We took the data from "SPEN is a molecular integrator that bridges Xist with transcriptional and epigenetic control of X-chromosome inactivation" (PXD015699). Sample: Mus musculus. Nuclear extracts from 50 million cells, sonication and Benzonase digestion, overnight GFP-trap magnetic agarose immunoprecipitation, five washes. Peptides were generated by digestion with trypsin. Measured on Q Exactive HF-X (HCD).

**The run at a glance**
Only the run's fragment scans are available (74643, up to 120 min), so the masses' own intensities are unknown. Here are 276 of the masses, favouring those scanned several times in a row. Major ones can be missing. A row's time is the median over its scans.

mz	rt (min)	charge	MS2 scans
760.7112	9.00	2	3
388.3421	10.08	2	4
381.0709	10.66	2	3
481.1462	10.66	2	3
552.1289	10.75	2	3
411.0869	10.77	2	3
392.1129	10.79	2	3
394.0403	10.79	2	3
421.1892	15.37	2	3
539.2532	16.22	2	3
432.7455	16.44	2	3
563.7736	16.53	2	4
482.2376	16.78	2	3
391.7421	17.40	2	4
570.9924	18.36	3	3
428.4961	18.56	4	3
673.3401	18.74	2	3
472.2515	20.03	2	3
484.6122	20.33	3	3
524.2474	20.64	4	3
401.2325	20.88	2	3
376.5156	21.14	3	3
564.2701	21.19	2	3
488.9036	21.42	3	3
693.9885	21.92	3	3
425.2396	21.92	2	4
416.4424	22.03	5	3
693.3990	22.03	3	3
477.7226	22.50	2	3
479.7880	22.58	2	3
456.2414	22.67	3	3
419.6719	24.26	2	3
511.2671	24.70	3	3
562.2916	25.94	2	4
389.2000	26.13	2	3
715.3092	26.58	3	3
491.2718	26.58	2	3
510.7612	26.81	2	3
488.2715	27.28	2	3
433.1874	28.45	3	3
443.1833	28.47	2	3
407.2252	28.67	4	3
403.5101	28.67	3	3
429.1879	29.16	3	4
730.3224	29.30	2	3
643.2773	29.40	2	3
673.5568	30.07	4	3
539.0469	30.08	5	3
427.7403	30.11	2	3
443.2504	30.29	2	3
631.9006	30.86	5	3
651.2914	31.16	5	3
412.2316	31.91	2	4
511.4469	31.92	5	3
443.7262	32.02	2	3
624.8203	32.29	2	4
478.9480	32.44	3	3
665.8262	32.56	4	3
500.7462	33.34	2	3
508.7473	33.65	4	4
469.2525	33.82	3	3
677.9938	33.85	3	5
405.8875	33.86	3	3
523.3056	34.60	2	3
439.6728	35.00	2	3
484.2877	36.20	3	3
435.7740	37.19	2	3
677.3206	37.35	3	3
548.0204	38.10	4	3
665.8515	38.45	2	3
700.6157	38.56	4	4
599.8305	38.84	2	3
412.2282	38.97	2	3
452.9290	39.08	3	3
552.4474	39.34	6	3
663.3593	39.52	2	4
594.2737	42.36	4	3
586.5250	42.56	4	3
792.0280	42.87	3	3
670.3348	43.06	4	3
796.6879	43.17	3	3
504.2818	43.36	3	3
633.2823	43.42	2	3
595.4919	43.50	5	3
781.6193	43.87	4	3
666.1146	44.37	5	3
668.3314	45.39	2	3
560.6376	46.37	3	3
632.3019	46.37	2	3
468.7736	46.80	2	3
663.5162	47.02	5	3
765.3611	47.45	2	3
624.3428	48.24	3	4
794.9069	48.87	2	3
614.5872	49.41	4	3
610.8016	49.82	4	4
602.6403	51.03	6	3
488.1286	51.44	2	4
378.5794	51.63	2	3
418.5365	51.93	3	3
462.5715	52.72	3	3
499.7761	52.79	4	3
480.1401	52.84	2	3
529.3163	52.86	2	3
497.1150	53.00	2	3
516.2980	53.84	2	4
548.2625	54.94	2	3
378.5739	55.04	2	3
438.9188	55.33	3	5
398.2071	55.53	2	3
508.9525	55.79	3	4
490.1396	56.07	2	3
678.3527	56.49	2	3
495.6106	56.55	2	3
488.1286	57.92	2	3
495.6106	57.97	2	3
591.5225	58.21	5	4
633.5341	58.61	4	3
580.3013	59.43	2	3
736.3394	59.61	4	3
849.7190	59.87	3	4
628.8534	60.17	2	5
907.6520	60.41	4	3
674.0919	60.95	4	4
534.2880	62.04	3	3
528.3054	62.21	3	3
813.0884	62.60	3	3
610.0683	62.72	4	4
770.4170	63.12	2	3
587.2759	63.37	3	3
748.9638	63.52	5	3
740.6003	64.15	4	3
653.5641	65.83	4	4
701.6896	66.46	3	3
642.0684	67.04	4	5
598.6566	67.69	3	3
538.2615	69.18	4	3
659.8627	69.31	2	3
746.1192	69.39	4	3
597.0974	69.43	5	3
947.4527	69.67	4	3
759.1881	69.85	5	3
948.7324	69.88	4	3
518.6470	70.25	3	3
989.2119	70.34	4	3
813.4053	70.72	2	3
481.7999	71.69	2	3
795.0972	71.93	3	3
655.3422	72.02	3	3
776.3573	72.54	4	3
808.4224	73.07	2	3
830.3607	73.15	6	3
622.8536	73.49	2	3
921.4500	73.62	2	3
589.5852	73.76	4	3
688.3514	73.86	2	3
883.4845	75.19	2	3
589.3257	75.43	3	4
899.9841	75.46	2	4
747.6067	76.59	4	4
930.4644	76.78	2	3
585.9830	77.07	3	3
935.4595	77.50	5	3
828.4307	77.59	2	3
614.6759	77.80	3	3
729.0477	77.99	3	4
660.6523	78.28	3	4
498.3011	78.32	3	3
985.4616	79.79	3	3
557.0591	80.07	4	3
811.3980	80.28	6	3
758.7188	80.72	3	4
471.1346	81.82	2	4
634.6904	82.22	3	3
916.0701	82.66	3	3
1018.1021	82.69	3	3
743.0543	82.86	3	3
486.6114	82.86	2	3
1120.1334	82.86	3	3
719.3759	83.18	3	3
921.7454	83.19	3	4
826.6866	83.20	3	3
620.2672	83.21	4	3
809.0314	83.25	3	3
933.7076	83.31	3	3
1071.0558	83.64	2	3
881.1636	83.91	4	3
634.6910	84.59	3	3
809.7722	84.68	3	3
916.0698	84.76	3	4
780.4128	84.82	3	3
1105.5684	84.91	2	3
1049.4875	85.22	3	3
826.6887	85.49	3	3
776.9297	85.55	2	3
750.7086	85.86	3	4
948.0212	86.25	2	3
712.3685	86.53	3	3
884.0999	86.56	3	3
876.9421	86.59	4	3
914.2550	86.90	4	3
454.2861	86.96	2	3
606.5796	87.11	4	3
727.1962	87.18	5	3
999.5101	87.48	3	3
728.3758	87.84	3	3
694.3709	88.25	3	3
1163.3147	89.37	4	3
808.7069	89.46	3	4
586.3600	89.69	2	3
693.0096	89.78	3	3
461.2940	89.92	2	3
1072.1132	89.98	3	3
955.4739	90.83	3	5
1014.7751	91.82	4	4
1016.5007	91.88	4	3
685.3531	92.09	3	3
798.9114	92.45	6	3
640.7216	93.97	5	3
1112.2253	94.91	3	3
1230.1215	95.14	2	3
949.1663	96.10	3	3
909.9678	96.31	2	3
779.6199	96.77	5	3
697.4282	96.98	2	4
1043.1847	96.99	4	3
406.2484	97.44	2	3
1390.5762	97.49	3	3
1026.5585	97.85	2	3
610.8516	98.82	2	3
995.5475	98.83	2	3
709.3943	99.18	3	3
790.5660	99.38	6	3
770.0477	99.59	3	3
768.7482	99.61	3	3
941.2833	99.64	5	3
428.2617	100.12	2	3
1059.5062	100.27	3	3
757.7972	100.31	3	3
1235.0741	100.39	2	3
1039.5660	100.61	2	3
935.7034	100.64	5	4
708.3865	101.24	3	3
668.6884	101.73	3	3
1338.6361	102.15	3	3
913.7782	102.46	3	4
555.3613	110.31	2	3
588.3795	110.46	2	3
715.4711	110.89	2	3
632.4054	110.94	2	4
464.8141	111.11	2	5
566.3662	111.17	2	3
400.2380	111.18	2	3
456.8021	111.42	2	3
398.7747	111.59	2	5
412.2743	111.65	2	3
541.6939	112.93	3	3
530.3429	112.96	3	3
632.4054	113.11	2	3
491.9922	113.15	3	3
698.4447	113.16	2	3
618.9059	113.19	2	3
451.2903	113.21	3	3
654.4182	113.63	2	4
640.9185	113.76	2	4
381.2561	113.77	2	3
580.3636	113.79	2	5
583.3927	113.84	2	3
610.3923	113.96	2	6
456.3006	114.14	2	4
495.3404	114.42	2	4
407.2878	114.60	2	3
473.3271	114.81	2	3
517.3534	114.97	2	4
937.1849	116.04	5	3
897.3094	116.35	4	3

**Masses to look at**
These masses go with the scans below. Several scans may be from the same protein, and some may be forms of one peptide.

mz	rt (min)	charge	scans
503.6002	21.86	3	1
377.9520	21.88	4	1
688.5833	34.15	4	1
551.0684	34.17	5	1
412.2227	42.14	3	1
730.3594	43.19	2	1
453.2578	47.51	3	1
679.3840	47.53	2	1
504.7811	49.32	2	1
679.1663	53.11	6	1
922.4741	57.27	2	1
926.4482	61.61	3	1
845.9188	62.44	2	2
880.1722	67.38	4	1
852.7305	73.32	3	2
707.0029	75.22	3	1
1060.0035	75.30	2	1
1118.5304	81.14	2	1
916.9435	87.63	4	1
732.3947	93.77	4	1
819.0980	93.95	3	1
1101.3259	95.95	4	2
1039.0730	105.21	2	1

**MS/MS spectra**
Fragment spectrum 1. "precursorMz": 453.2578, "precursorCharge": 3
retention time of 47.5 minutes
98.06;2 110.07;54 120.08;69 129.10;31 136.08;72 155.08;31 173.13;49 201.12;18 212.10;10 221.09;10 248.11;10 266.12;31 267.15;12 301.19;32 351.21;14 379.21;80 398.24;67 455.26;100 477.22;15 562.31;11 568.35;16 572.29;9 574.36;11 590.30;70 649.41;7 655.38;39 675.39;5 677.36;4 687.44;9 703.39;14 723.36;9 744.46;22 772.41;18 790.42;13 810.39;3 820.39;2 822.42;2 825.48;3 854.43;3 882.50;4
Explained peaks: 301.19 y3 +PGK, 398.24 y4 +P, 455.26 y5 +G, 568.35 y6 +I, 655.38 y7 +S, 825.48 y9 +GL, 882.50 y10 +G, 266.12 b3 +HGA, 379.21 b4 +I, 590.30 b7 +PGG, 703.39 b8 +L, 790.42 b9 +S, 129.10 y1-H2O, 248.11 b3-H2O, 572.29 b7-H2O, 772.41 b9-H2O, 351.21 a4, 562.31 a7, 675.39 a8, 155.08 internal-PG, 173.13 internal-LS-CO, 201.12 internal-LS, 212.10 internal-PGG, 110.07 Imm-H
Peptide candidates: {"HGAIPGGLSIGPPGK": "99%"}
Protein: Trinucleotide repeat-containing gene 6C protein (Tnrc6c, Q3UHC0)

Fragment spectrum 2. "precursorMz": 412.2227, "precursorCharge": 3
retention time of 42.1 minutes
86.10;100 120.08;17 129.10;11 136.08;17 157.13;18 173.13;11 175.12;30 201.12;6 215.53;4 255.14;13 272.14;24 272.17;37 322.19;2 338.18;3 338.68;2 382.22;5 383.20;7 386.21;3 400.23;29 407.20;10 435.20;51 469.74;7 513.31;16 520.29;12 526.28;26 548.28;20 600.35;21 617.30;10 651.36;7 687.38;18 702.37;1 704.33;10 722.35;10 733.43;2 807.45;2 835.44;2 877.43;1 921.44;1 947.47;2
Explained peaks: 175.12 y1 +R, 272.17 y2 +P, 400.23 y3 +Q, 513.31 y4 +L, 600.35 y5 +S, 687.38 y6 +S, 272.14 b2 +RD, 435.20 b3 +Y, 548.28 b4 +L, 722.35 b6 +SS, 835.44 b7 +L, 255.14 y2-NH3, 382.22 y3-H2O, 383.20 y3-NH3, 617.30 b5-H2O, 704.33 b6-H2O, 407.20 a3, 520.29 a4, 173.13 internal-LS-CO, 201.12 internal-LS, 86.10 Imm-L/I, 136.08 Imm-Y
Peptide candidates: {"RDYLSSLQPR": "99%"}
Protein: THO complex subunit 5 homolog (Thoc5, Q8BKT7)

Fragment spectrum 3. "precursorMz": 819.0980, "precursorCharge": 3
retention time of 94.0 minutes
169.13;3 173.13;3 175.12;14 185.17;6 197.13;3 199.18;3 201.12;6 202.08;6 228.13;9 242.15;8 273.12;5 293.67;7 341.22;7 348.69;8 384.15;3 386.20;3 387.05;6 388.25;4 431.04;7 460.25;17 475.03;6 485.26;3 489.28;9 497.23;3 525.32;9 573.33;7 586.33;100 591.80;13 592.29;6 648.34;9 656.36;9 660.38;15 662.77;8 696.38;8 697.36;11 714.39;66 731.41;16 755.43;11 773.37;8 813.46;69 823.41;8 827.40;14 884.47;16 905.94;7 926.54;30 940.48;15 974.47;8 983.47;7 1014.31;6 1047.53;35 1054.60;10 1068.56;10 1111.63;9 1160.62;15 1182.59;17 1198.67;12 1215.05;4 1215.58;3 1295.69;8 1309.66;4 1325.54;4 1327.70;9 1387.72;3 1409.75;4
Explained peaks: 388.25 y3 +LQK, 525.32 y4 +H, 656.36 y5 +M, 755.43 y6 +V, 884.47 y7 +E, 1047.53 y8 +Y, 1160.62 y9 +L, 1387.72 y11 +NL, 827.40 b7, 940.48 b8 +L, 1068.56 b9 +Q, 1182.59 b10 +N, 591.80 b10++, 1295.69 b11 +L, 648.34 b11++, 696.38 b12-NH3++, 341.22 internal-NLL
Peptide candidates: {"VDAYHLQLQNLLYEVMHLQK": "99%"}
Protein: THO complex subunit 5 homolog (Thoc5, Q8BKT7)

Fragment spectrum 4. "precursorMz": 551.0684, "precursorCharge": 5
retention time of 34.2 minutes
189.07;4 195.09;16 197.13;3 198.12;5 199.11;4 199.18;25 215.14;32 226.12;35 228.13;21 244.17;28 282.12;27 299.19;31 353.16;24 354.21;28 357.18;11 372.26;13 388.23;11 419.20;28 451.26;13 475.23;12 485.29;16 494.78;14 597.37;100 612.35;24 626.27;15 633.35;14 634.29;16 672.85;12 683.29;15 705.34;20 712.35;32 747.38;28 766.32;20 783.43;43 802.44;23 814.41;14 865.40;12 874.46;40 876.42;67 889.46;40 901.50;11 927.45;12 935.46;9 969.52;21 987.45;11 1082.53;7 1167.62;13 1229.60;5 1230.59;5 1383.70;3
Explained peaks: 244.17 y2 +PK, 372.26 y3 +K, 597.37 y5 +PQ, 299.19 y5++, 783.43 y7 +GE, 969.52 y8 +W, 1167.62 y10 +PT, 282.12 b3 +SGH, 353.16 b4 +A, 626.27 b6 +WS, 683.29 b7 +G, 865.40 b9-H2O, 354.21 internal-PQK
Peptide candidates: {"SGHAWSGTVNQEDKSPTWGEPQKPK": "90%"}
Protein: Trinucleotide repeat-containing gene 6C protein (Tnrc6c, Q3UHC0)

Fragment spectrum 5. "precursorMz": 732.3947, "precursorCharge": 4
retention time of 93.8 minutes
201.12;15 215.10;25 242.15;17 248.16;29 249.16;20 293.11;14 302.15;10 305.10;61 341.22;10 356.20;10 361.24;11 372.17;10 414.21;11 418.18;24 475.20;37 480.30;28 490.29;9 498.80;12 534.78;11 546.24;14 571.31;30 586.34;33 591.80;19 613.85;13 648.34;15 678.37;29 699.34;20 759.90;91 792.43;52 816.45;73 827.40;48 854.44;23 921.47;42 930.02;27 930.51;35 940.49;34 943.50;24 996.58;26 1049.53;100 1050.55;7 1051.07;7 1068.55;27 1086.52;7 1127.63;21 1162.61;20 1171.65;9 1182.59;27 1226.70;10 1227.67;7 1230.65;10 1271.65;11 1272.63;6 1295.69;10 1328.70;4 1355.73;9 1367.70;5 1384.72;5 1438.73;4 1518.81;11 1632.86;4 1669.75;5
Against scan 3, the neutral mass is about 471.28 Da heavier. The peaks in common include that scan's b7, b8, b9, b10, b10++, b11 and b11++. Moved by the same mass: scan 3's y4 to 996.58 (y8 here), y5 to 1127.63 (y9 here), y6 to 1226.70 (y10 here), y7 to 1355.73 (y11 here), y8 to 1518.81 (y12 here).
Explained peaks: 248.16 y2 +TK, 361.24 y3 +I, 490.29 y4 +E, 996.58 y8, 498.80 y8++, 1127.63 y9 +M, 1226.70 y10 +V, 613.85 y10++, 1355.73 y11 +E, 678.37 y11++, 1518.81 y12 +Y, 759.90 y12++, 816.45 y13++ +L, 930.02 y15++ +NL, 215.10 b2 +VD, 699.34 b6, 827.40 b7 +Q, 414.21 b7++, 940.49 b8 +L, 1068.55 b9 +Q, 534.78 b9++, 1182.59 b10 +N, 591.80 b10++, 1295.69 b11 +L, 648.34 b11++, 242.15 internal-LQ, 293.11 internal-YE, 341.22 internal-NLL, 356.20 internal-LQN, 372.17 internal-AYH
Peptide candidates: {"VDAYHLQLQNLLYEVMHLQKEITK": "99%"}
Protein: THO complex subunit 5 homolog (Thoc5, Q8BKT7)

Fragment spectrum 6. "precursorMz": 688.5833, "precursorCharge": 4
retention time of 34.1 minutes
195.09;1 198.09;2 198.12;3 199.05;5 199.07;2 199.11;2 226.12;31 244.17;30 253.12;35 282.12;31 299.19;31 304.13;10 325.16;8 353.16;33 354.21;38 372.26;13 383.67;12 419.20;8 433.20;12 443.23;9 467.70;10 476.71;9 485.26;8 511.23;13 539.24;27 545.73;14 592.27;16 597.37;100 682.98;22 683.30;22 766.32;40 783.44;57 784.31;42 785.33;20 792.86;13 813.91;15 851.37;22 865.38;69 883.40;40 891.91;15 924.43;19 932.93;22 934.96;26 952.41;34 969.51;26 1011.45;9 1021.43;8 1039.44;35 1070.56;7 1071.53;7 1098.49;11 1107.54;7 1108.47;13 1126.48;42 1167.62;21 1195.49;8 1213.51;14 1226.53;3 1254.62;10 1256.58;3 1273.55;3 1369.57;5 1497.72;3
Same neutral mass as scan 4, in a different charge state and at about the same time. Recurring here: scan 4's b4, y2, y3, y5, y5++, y7, y8 and y10.
Explained peaks: 244.17 y2 +PK, 372.26 y3 +K, 597.37 y5 +PQ, 299.19 y5++, 783.44 y7 +GE, 969.51 y8 +W, 485.26 y8++, 1070.56 y9 +T, 1167.62 y10 +P, 813.91 y14++, 934.96 y16++ +NQ, 282.12 b3 +SGH, 353.16 b4 +A, 539.24 b5 +W, 883.40 b9, 1369.57 b13, 792.86 b15++ +KS, 891.91 b17++ +PT, 766.32 b8-H2O, 383.67 b8-H2O++, 325.16 a4, 195.09 internal-GH, 198.12 internal-PQ-CO, 199.11 internal-PT, 226.12 internal-PQ, 354.21 internal-PQK
Peptide candidates: {"SGHAWSGTVNQEDKSPTWGEPQKPK": "99%"}
Protein: Trinucleotide repeat-containing gene 6C protein (Tnrc6c, Q3UHC0)

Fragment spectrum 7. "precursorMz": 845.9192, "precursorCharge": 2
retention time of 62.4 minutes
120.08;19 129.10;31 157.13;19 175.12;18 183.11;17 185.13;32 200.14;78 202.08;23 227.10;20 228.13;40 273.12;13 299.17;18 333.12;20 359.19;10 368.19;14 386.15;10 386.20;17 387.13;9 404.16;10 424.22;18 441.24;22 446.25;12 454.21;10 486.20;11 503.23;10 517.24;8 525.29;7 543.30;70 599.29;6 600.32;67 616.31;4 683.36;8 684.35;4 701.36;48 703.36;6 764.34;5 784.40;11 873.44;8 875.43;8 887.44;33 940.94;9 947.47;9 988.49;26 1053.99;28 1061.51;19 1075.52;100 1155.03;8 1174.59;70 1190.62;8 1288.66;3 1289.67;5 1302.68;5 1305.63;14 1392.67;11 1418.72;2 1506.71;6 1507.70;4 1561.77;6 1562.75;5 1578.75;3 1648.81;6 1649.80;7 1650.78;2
Explained peaks: 446.25 y4, 543.30 y5 +P, 600.32 y6 +G, 701.36 y7 +T, 887.44 y8 +W, 988.49 y9 +T, 1075.52 y10 +S, 1174.59 y11 +V, 1305.63 y12 +M, 1392.67 y13 +S, 1506.71 y14 +N, 185.13 b2 +IA, 299.17 b3 +N, 386.20 b4 +S, 517.24 b5 +M, 616.31 b6 +V, 129.10 y1-H2O, 683.36 y7-H2O, 368.19 b4-H2O, 599.29 b6-NH3, 157.13 a2, 202.08 internal-NS, 273.12 internal-ANS, 333.12 internal-NSM, 404.16 internal-ANSM
Peptide candidates: {"IANSMVSTWTGPPAMK": "99%"}
Protein: Transcription initiation factor TFIID subunit 2 (Taf2, Q8C176)
Probably co-isolated: NLSNPEMTSGSDKINYTYMLTR, 3+, precursor 845.73. Ions: 175.12 y1, 228.13 b2, 784.40 y6, 947.47 y7, 1061.51 y8, 1561.77 y13, 1648.81 y14

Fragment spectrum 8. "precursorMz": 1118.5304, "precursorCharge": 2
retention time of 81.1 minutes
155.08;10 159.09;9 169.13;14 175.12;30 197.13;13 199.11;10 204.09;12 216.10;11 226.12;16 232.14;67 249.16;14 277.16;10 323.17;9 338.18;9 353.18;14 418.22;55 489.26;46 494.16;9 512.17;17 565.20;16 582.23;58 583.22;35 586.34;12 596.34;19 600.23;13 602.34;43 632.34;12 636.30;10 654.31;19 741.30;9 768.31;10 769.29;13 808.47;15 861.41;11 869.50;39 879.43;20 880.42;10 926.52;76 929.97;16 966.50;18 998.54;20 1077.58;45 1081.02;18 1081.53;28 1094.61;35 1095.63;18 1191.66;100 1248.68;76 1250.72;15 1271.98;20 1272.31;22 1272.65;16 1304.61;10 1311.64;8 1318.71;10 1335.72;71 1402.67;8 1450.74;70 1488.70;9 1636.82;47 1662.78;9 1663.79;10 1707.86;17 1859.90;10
Explained peaks: 175.12 y1 +R, 232.14 y2 +G, 418.22 y3 +W, 489.26 y4 +A, 602.34 y5 +L, 869.50 y8 +PGI, 926.52 y9 +G, 1094.61 y11 +PA, 1191.66 y12 +P, 596.34 y12++, 1248.68 y13 +G, 1335.72 y14 +S, 1450.74 y15 +D, 1636.82 y16 +W, 1707.86 y17 +A, 1077.58 y11-NH3, 512.17 b6-NH3, 582.23 b7-H2O, 583.22 b7-NH3, 768.31 b8-H2O, 769.29 b8-NH3, 155.08 internal-GP, 226.12 internal-PAG, 323.17 internal-GPPA, 159.09 Imm-W
Peptide candidates: {"EGNGGNAWDSGPPAGPGILAWGR": "99%"}
Protein: Trinucleotide repeat-containing gene 6C protein (Tnrc6c, Q3UHC0)

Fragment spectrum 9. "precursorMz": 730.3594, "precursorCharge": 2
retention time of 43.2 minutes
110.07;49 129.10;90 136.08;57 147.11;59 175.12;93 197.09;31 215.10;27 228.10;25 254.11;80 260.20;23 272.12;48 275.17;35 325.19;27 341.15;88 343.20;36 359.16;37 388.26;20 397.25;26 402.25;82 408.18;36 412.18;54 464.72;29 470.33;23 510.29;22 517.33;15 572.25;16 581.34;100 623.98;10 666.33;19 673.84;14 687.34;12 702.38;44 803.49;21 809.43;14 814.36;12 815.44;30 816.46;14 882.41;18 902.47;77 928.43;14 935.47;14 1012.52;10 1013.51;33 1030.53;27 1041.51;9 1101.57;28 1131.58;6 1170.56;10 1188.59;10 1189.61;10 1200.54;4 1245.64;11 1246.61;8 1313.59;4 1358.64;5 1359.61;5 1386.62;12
Explained peaks: 147.11 y1 +K, 260.20 y2 +L, 397.25 y3 +H, 581.34 y5 +PS, 815.44 y7 +SF, 902.47 y8 +S, 1030.53 y9 +Q, 1101.57 y10 +A, 1188.59 y11 +S, 1245.64 y12 +G, 673.84 y13++ +T, 215.10 b2 +(+42.01)-AT, 272.12 b3 +G, 359.16 b4 +S, 1200.54 b12, 129.10 y1-H2O, 1012.52 y9-H2O, 1013.51 y9-NH3, 197.09 b2-H2O, 254.11 b3-H2O, 341.15 b4-H2O, 412.18 b5-H2O, 110.07 Imm-H
Peptide candidates: {"(+42.01)-ATGSAQSSFPSHLK": "99%"}
Protein: Trinucleotide repeat-containing gene 6C protein (Tnrc6c, Q3UHC0)
Probably co-isolated: YRHDENILESEPIVYRR, 3+, precursor 730.38. Ions: 175.12 y1, 572.25 b4, 928.43 b7, 1041.51 b8, 1386.62 b11

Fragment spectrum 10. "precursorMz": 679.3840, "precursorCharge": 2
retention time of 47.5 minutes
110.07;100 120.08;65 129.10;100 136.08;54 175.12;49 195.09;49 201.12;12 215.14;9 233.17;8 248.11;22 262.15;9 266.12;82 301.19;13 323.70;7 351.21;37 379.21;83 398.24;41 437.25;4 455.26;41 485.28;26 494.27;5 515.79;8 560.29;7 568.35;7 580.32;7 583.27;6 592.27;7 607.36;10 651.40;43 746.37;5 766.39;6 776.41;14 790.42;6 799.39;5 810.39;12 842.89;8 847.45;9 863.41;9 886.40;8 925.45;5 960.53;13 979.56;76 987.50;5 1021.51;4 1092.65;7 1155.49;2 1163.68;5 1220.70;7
The same neutral mass as scan 1, in a different charge state and at about the same time. The peaks in common include that scan's b3, b4, b9, y3, y4, y5 and y6.
Explained peaks: 301.19 y3 +PGK, 398.24 y4 +P, 455.26 y5 +G, 568.35 y6 +I, 979.56 y11, 1092.65 y12 +I, 1163.68 y13 +A, 1220.70 y14 +G, 195.09 b2 +HG, 266.12 b3 +A, 379.21 b4 +I, 790.42 b9, 960.53 b11 +IG, 129.10 y1-H2O, 248.11 b3-H2O, 351.21 a4, 201.12 internal-LS, 110.07 Imm-H
Peptide candidates: {"HGAIPGGLSIGPPGK": "99%"}
Protein: Trinucleotide repeat-containing gene 6C protein (Tnrc6c, Q3UHC0)

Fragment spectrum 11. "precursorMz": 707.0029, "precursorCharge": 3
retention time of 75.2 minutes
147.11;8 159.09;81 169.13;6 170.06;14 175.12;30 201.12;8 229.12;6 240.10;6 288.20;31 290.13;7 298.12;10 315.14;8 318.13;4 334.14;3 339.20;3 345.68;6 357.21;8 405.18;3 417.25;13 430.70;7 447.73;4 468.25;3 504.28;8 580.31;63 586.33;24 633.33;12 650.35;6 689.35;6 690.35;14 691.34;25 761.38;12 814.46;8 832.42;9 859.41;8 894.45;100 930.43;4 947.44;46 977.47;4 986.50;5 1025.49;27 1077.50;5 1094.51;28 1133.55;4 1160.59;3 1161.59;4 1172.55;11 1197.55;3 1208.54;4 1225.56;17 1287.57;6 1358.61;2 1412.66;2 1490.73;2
Explained peaks: 175.12 y1 +R, 288.20 y2 +L, 417.25 y3 +E, 580.31 y4 +Y, 894.45 y6 +WQ, 447.73 y6++, 1025.49 y7 +M, 1172.55 y8 +F, 1287.57 y9 +D, 1358.61 y10 +A, 357.21 b3 +KVE, 504.28 b4 +F, 633.33 b5 +E, 761.38 b6 +Q, 832.42 b7 +A, 947.44 b8 +D, 1094.51 b9 +F, 1225.56 b10 +M, 690.35 y5-H2O, 691.34 y5-NH3, 345.68 y5-H2O++, 339.20 b3-H2O, 930.43 b8-NH3, 1208.54 b10-NH3, 1197.55 a10, 201.12 internal-VE-CO, 229.12 internal-VE, 290.13 internal-MW-CO, 315.14 internal-WQ, 318.13 internal-MW, 334.14 internal-ADF, 405.18 internal-FEQ, 159.09 Imm-W
Peptide candidates: {"KVEFEQADFMWQYELR": "99%"}
Protein: Transcription initiation factor TFIID subunit 2 (Taf2, Q8C176)

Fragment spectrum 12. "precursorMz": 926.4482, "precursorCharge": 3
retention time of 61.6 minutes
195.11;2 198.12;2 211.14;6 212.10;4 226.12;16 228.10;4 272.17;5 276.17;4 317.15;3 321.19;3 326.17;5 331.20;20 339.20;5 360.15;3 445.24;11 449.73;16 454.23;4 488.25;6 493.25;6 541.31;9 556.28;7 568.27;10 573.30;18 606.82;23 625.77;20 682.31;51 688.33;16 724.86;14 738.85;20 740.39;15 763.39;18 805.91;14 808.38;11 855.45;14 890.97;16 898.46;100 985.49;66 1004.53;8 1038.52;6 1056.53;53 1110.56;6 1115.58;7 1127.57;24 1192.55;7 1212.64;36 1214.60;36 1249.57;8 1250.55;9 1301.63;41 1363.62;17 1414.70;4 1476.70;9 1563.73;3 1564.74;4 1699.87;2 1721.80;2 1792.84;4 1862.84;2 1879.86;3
Explained peaks: 331.20 y3 +PSK, 445.24 y4 +N, 573.30 y5 +Q, 688.33 y6 +D, 898.46 y8 +PL, 449.73 y8++, 985.49 y9 +S, 493.25 y9++, 1056.53 y10 +A, 1127.57 y11 +A, 1214.60 y12 +S, 1301.63 y13 +S, 1414.70 y14 +L, 211.14 b2 +LP, 339.20 b3 +Q, 763.39 b6 +WTH, 1192.55 b10, 1249.57 b11 +G, 1363.62 b12 +N, 682.31 b12++, 1476.70 b13 +L, 738.85 b13++, 1563.73 b14 +S, 1721.80 b16 +SA, 1792.84 b17 +A, 1879.86 b18 +S, 556.28 y5-NH3, 1038.52 y10-H2O, 321.19 b3-H2O, 1862.84 b18-NH3, 198.12 internal-PQ-CO, 212.10 internal-PN, 226.12 internal-PQ, 317.15 internal-SSAA, 326.17 internal-PLD, 454.23 internal-PLDQ, 568.27 internal-PLDQN, 1564.74 b14 isotope
Peptide candidates: {"LPQWTHPNSMGNLSSAASPLDQNPSK": "99%"}
Protein: Trinucleotide repeat-containing gene 6C protein (Tnrc6c, Q3UHC0)

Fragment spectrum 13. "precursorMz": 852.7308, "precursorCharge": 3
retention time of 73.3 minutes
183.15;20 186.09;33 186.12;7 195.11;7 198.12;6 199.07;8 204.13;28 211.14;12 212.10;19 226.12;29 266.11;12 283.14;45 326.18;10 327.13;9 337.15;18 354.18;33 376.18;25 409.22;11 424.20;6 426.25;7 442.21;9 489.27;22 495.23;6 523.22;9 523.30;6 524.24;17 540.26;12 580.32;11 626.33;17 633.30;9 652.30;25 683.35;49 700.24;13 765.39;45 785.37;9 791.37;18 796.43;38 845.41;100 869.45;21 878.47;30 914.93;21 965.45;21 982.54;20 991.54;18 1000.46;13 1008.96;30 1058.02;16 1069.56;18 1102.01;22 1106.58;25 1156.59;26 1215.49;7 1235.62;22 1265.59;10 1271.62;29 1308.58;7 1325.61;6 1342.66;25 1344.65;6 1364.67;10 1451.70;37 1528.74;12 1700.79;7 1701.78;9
Explained peaks: 204.13 y2 +GK, 376.18 y4 +GD, 489.27 y5 +L, 626.33 y6 +H, 683.35 y7 +G, 796.43 y8 +L, 982.54 y10 +SV, 1069.56 y11 +S, 1156.59 y12 +S, 1271.62 y13 +D, 1342.66 y14 +A, 1528.74 y15 +W, 1700.79 y17 +GD, 914.93 y19++ +GA, 965.45 y20++ +T, 1008.96 y21++ +S, 1102.01 y22++ +W, 186.09 b2 +AN, 283.14 b3 +P, 354.18 b4 +A, 540.26 b5 +W, 785.37 b8 +STG, 186.12 y2-H2O, 878.47 y9-NH3, 1000.46 y21-NH3++, 266.11 b3-NH3, 337.15 b4-NH3, 326.18 a4, 212.10 internal-NP, 442.21 internal-PAWS, 1701.78 y17 isotope
Peptide candidates: {"ANPAWSTGAGDWADSSSVLGHLGDGK": "99%"}
Protein: Trinucleotide repeat-containing gene 6C protein (Tnrc6c, Q3UHC0)

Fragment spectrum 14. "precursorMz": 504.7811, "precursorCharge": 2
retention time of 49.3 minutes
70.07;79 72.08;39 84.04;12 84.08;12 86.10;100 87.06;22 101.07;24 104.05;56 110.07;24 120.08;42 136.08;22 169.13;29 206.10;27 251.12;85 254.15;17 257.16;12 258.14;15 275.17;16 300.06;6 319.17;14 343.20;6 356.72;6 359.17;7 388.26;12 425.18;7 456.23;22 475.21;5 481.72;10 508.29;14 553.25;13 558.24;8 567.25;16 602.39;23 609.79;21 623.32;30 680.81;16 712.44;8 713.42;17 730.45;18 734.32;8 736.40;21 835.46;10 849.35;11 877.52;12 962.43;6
Explained peaks: 275.17 y2 +QK, 388.26 y3 +I, 602.39 y5 +TL, 730.45 y6 +Q, 877.52 y7 +F, 257.16 y2-H2O, 258.14 y2-NH3, 712.44 y6-H2O, 713.42 y6-NH3, 356.72 y6-H2O++, 251.12 a2, 343.20 internal-QTL, 84.04 Imm-Q-NH3, 84.08 Imm-K-NH3, 86.10 Imm-L/I, 101.07 Imm-Q, 104.05 Imm-M, 120.08 Imm-F
Peptide candidates: {"MFQTLIQK": "99%"}
Protein: ATP synthase F(0) complex subunit j, mitochondrial (Atp5mj, P56379)
Probably co-isolated: RDSFDDRGPSLNPVLDYDHGSR, 5+, precursor 504.44. Ions: 319.17 y3, 359.17 b3, 734.32 y6, 849.35 y7, 962.43 y8

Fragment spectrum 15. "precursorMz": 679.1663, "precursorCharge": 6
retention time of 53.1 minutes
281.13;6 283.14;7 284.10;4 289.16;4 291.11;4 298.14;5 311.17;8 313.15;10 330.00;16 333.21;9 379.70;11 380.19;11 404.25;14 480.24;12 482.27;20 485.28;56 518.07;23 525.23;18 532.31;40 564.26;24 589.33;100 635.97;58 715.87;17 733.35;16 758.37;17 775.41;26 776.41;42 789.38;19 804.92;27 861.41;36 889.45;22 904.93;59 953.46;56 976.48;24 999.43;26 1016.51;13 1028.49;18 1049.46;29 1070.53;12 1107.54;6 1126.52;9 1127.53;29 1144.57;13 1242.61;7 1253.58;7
Explained peaks: 333.21 y3 +SVK, 404.25 y4 +A, 532.31 y6 +GA, 589.33 y7 +G, 775.41 y8 +W, 889.45 y9 +N, 976.48 y10 +S, 311.17 b3 +VNP, 379.70 y8-NH3++, 283.14 internal-GPQ, 380.19 internal-PGPQ
Peptide candidates: {"VNPGTNWGESLKPGPQQNWAHKPQDNNVSNWGGAASVK": "60%"}
Protein: Trinucleotide repeat-containing gene 6C protein (Tnrc6c, Q3UHC0), if the peptide is right

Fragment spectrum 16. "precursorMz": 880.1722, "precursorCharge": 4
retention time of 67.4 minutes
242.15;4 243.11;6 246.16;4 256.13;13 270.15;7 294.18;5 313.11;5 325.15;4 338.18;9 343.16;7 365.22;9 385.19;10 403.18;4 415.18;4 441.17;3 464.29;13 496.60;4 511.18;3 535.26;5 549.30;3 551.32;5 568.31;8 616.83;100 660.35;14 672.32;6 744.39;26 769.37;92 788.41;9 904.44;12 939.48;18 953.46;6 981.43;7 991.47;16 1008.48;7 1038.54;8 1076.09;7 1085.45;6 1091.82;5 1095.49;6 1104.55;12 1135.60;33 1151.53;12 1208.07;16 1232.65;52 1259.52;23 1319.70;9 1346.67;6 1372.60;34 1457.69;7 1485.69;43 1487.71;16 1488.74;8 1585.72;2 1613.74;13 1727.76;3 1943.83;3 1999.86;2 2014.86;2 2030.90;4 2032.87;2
Explained peaks: 535.26 y4, 672.32 y5 +H, 769.37 y6 +P, 385.19 y6++, 939.48 y8 +AV, 1038.54 y9 +V, 1135.60 y10 +P, 568.31 y10++, 1232.65 y11 +P, 616.83 y11++, 1319.70 y12 +S, 660.35 y12++, 744.39 y14++ +PA, 496.60 y14+++, 403.18 b4, 981.43 b9, 1259.52 b11 +YD, 1372.60 b12 +L, 1485.69 b13 +I, 1613.74 b14 +Q, 2030.90 b18, 1008.48 y19-NH3++, 270.15 b3-H2O, 1457.69 a13, 242.15 internal-IQ, 243.11 internal-QN, 256.13 internal-SPA, 294.18 internal-PPV, 343.16 internal-SPAS, 365.22 internal-PPVA, 464.29 internal-PPVAV, 549.30 internal-PASPPV
Peptide candidates: {"SSIDDSYGRYDLIQNSESPASPPVAVPHSWSR": "99%"}
Protein: Trinucleotide repeat-containing gene 6C protein (Tnrc6c, Q3UHC0)

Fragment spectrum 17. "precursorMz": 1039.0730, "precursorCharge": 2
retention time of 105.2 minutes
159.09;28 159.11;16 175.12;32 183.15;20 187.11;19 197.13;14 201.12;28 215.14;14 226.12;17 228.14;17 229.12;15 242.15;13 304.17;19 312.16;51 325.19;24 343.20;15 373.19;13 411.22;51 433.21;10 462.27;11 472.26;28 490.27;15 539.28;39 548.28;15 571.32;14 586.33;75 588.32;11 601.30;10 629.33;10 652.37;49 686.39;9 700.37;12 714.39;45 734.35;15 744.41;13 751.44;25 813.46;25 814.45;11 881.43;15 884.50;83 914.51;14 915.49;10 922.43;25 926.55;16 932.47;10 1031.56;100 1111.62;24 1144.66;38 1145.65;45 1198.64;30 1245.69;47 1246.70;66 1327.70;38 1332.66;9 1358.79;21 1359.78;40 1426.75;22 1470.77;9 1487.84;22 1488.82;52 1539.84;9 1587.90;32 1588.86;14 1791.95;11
Explained peaks: -
Peptide candidates: no peptide assigned

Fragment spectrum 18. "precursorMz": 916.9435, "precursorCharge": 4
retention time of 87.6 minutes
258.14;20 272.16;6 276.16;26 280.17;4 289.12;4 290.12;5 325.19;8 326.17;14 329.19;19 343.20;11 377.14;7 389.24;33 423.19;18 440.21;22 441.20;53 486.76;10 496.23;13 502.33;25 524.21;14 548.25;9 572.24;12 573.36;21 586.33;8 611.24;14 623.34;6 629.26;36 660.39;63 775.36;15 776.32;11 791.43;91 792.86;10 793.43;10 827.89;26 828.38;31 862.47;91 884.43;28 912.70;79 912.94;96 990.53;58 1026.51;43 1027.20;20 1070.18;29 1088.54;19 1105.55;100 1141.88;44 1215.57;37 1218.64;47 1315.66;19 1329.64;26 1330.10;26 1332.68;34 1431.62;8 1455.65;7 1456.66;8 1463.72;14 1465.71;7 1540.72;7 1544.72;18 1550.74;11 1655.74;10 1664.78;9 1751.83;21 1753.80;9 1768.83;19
Explained peaks: 276.16 y2 +EK, 389.24 y3 +L, 502.33 y4 +L, 573.36 y5 +A, 660.39 y6 +S, 791.43 y7 +M, 862.47 y8 +A, 990.53 y9 +Q, 1105.55 y10 +D, 1218.64 y11 +L, 1332.68 y12 +N, 1463.72 y13 +M, 1550.74 y14 +S, 1664.78 y15 +N, 1751.83 y16 +S, 1141.88 y31+++, 343.20 b3 +QLT, 258.14 y2-H2O, 486.76 y9-H2O++, 1088.54 y10-NH3, 1315.66 y12-NH3, 325.19 b3-H2O, 326.17 b3-NH3, 440.21 b4-H2O, 441.20 b4-NH3, 572.24 b5-NH3, 629.26 b6-NH3, 776.32 b7-NH3, 1455.65 b13-NH3, 792.86 b14-NH3++, 1655.74 b15-NH3, 827.89 b15-H2O++, 884.43 b16-H2O++, 912.70 parent-NH3++++, 272.16 internal-SAL, 289.12 internal-SNS, 290.12 internal-AMS, 828.38 b15-H2O++ isotope, 912.94 parent-NH3++++ isotope, 1456.66 b13-NH3 isotope
Peptide candidates: {"QLTDMGFPREPAEEALKSNSMNLDQAMSALLEK": "99%"}
Protein: Trinucleotide repeat-containing gene 6C protein (Tnrc6c, Q3UHC0)

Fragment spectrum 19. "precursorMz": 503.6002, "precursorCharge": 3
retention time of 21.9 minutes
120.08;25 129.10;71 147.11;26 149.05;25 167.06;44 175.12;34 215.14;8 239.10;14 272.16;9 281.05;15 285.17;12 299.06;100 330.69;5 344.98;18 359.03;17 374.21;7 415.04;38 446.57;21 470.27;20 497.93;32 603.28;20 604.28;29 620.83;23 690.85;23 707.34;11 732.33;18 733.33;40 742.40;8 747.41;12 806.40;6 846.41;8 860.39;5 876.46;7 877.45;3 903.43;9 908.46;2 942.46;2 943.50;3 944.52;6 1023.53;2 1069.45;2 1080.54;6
Explained peaks: 147.11 y1 +K, 330.69 y5++, 747.41 y6 +S, 374.21 y6++, 876.46 y7 +E, 1023.53 y8 +F, 1080.54 y9 +G, 690.85 y12++ +GDK, 129.10 y1-H2O, 497.93 parent-NH3+++, 120.08 Imm-F
Peptide candidates: {"KGDKGFESPRPYK": "99%"}
Protein: Transcription initiation factor TFIID subunit 2 (Taf2, Q8C176)

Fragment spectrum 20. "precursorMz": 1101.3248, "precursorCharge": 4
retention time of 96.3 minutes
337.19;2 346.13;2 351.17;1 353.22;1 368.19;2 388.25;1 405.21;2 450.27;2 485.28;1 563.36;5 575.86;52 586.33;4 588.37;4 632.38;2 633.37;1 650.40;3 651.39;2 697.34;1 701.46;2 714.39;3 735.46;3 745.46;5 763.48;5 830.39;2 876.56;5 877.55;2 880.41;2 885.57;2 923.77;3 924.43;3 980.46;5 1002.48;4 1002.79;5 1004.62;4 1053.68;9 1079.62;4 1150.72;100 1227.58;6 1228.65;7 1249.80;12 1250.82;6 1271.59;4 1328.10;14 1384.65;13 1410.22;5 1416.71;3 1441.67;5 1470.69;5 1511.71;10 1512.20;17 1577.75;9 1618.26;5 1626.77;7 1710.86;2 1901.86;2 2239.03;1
Explained peaks: -
Peptide candidates: not identified

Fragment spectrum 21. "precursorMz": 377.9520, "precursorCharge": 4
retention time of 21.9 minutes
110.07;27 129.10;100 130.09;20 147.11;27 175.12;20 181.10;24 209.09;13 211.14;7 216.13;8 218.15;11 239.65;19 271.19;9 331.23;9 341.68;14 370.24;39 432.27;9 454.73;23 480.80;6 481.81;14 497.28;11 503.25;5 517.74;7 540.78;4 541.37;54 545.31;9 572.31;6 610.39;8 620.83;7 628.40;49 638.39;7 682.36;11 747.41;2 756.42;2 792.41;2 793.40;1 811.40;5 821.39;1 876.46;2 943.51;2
The same neutral mass as scan 19, in a different charge state and at about the same time. The peaks in common include that scan's y1, y6 and y7.
Explained peaks: 147.11 y1 +K, 747.41 y6, 876.46 y7 +E, 540.78 y9++ +GF, 129.10 y1-H2O, 130.09 y1-NH3
Peptide candidates: {"KGDKGFESPRPYK": "90%"}
Protein: Transcription initiation factor TFIID subunit 2 (Taf2, Q8C176)
Probably co-isolated: KSPLLAK, 2+, precursor 378.75. Ions: 216.13 b2, 218.15 y2, 331.23 y3, 541.37 y5, 610.39 b6, 628.40 y6

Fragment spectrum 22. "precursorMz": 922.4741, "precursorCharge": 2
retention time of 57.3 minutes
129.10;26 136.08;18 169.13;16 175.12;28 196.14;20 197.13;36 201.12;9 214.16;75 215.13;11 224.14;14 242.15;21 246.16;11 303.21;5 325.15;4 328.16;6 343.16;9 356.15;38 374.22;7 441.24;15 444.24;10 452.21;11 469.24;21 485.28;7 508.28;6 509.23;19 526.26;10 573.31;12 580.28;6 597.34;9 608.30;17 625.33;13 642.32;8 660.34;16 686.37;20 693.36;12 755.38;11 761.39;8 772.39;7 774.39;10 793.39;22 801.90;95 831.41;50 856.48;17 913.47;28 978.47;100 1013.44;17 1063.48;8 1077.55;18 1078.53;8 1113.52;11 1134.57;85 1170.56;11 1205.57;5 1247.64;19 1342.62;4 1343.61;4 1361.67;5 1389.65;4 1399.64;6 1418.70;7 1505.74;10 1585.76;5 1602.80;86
Explained peaks: 175.12 y1 +R, 246.16 y2 +A, 374.22 y3 +Q, 573.31 y6 +GAA, 660.34 y7 +S, 774.39 y8 +N, 831.41 y9 +G, 978.47 y10 +F, 1077.55 y11 +V, 1134.57 y12 +G, 1247.64 y13 +L, 1361.67 y14 +N, 1418.70 y15 +G, 1505.74 y16 +S, 1602.80 y17 +P, 801.90 y17++, 242.15 b2 +QI, 1585.76 y17-NH3, 793.39 y17-NH3++, 224.14 b2-H2O, 580.28 b6-NH3, 693.36 b7-NH3, 214.16 a2, 913.47 parent-H2O++, 328.16 internal-GAAQ, 356.15 internal-PSGN, 469.24 internal-PSGNL, 526.26 internal-PSGNLG
Peptide candidates: {"QIPSGNLGVFGNSGAAQAR": "99%"}
Protein: Trinucleotide repeat-containing gene 6C protein (Tnrc6c, Q3UHC0)

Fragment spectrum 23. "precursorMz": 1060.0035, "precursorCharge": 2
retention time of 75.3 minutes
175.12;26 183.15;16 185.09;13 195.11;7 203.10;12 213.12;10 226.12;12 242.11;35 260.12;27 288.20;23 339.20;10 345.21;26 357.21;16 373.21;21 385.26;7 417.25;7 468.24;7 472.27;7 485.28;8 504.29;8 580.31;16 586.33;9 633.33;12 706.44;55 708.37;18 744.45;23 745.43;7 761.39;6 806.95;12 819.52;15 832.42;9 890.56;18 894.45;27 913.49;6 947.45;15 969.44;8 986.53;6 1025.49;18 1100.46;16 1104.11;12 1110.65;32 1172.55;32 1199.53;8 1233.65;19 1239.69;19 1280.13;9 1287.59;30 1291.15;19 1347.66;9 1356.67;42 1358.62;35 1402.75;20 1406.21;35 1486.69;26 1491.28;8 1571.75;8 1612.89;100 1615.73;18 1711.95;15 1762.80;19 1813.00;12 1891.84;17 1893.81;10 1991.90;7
Same neutral mass as scan 11, at another charge and at about the same time. Recurring here: scan 11's y2, y3, y4, y6, y7, y8, y9 and y10.
Explained peaks: 175.12 y1 +R, 288.20 y2 +L, 417.25 y3 +E, 580.31 y4 +Y, 708.37 y5 +Q, 894.45 y6 +W, 1025.49 y7 +M, 1172.55 y8 +F, 1287.59 y9 +D, 1358.62 y10 +A, 1486.69 y11 +Q, 1615.73 y12 +E, 1762.80 y13 +F, 1891.84 y14 +E, 357.21 b3 +KVE, 504.29 b4 +F, 633.33 b5 +E, 761.39 b6 +Q, 832.42 b7 +A, 947.45 b8 +D, 339.20 b3-H2O
Peptide candidates: {"KVEFEQADFMWQYELR": "99%"}
Protein: Transcription initiation factor TFIID subunit 2 (Taf2, Q8C176)

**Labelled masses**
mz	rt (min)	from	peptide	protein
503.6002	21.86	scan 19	KGDKGFESPRPYK	Taf2
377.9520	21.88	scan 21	KGDKGFESPRPYK	Taf2
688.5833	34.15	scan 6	SGHAWSGTVNQEDKSPTWGEPQKPK	Tnrc6c
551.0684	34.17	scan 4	SGHAWSGTVNQEDKSPTWGEPQKPK	Tnrc6c
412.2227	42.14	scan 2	RDYLSSLQPR	Thoc5
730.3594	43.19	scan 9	(+42.01)-ATGSAQSSFPSHLK	Tnrc6c
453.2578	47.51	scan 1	HGAIPGGLSIGPPGK	Tnrc6c
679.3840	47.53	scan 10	HGAIPGGLSIGPPGK	Tnrc6c
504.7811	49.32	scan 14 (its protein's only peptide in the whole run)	MFQTLIQK	Atp5mj (rests on one peptide)
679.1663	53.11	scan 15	VNPGTNWGESLKPGPQQNWAHKPQDNNVSNWGGAASVK (uncertain)	Tnrc6c, if the peptide is right
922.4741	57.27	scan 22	QIPSGNLGVFGNSGAAQAR	Tnrc6c
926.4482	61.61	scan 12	LPQWTHPNSMGNLSSAASPLDQNPSK	Tnrc6c
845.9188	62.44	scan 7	IANSMVSTWTGPPAMK	Taf2
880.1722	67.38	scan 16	SSIDDSYGRYDLIQNSESPASPPVAVPHSWSR	Tnrc6c
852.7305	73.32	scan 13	ANPAWSTGAGDWADSSSVLGHLGDGK	Tnrc6c
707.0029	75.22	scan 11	KVEFEQADFMWQYELR	Taf2
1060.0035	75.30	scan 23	KVEFEQADFMWQYELR	Taf2
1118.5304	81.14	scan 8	EGNGGNAWDSGPPAGPGILAWGR	Tnrc6c
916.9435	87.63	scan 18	QLTDMGFPREPAEEALKSNSMNLDQAMSALLEK	Tnrc6c
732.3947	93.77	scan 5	VDAYHLQLQNLLYEVMHLQKEITK	Thoc5
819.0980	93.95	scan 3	VDAYHLQLQNLLYEVMHLQK	Thoc5
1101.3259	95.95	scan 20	unknown	-
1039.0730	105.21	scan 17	unknown	-

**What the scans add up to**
- Scans 1, 4, 6, 8, 9, 10, 12, 13, 16, 18 and 22: 9 peptides of Trinucleotide repeat-containing gene 6C protein (Tnrc6c, Q3UHC0). These scans cover residues 2-15, 291-313, 554-578, 588-613, 941-973, 1073-1091 and 1297-1369 of its 1690 residues. Scan 15 may belong here too.
- Scans 2, 3 and 5: 3 peptides of THO complex subunit 5 homolog (Thoc5, Q8BKT7). These scans cover residues 123-146 and 223-232 of its 683 residues.
- Scans 7, 11, 19, 21 and 23: 3 peptides of Transcription initiation factor TFIID subunit 2 (Taf2, Q8C176). These scans cover residues 5-17, 629-644 and 695-710 of its 1104 residues.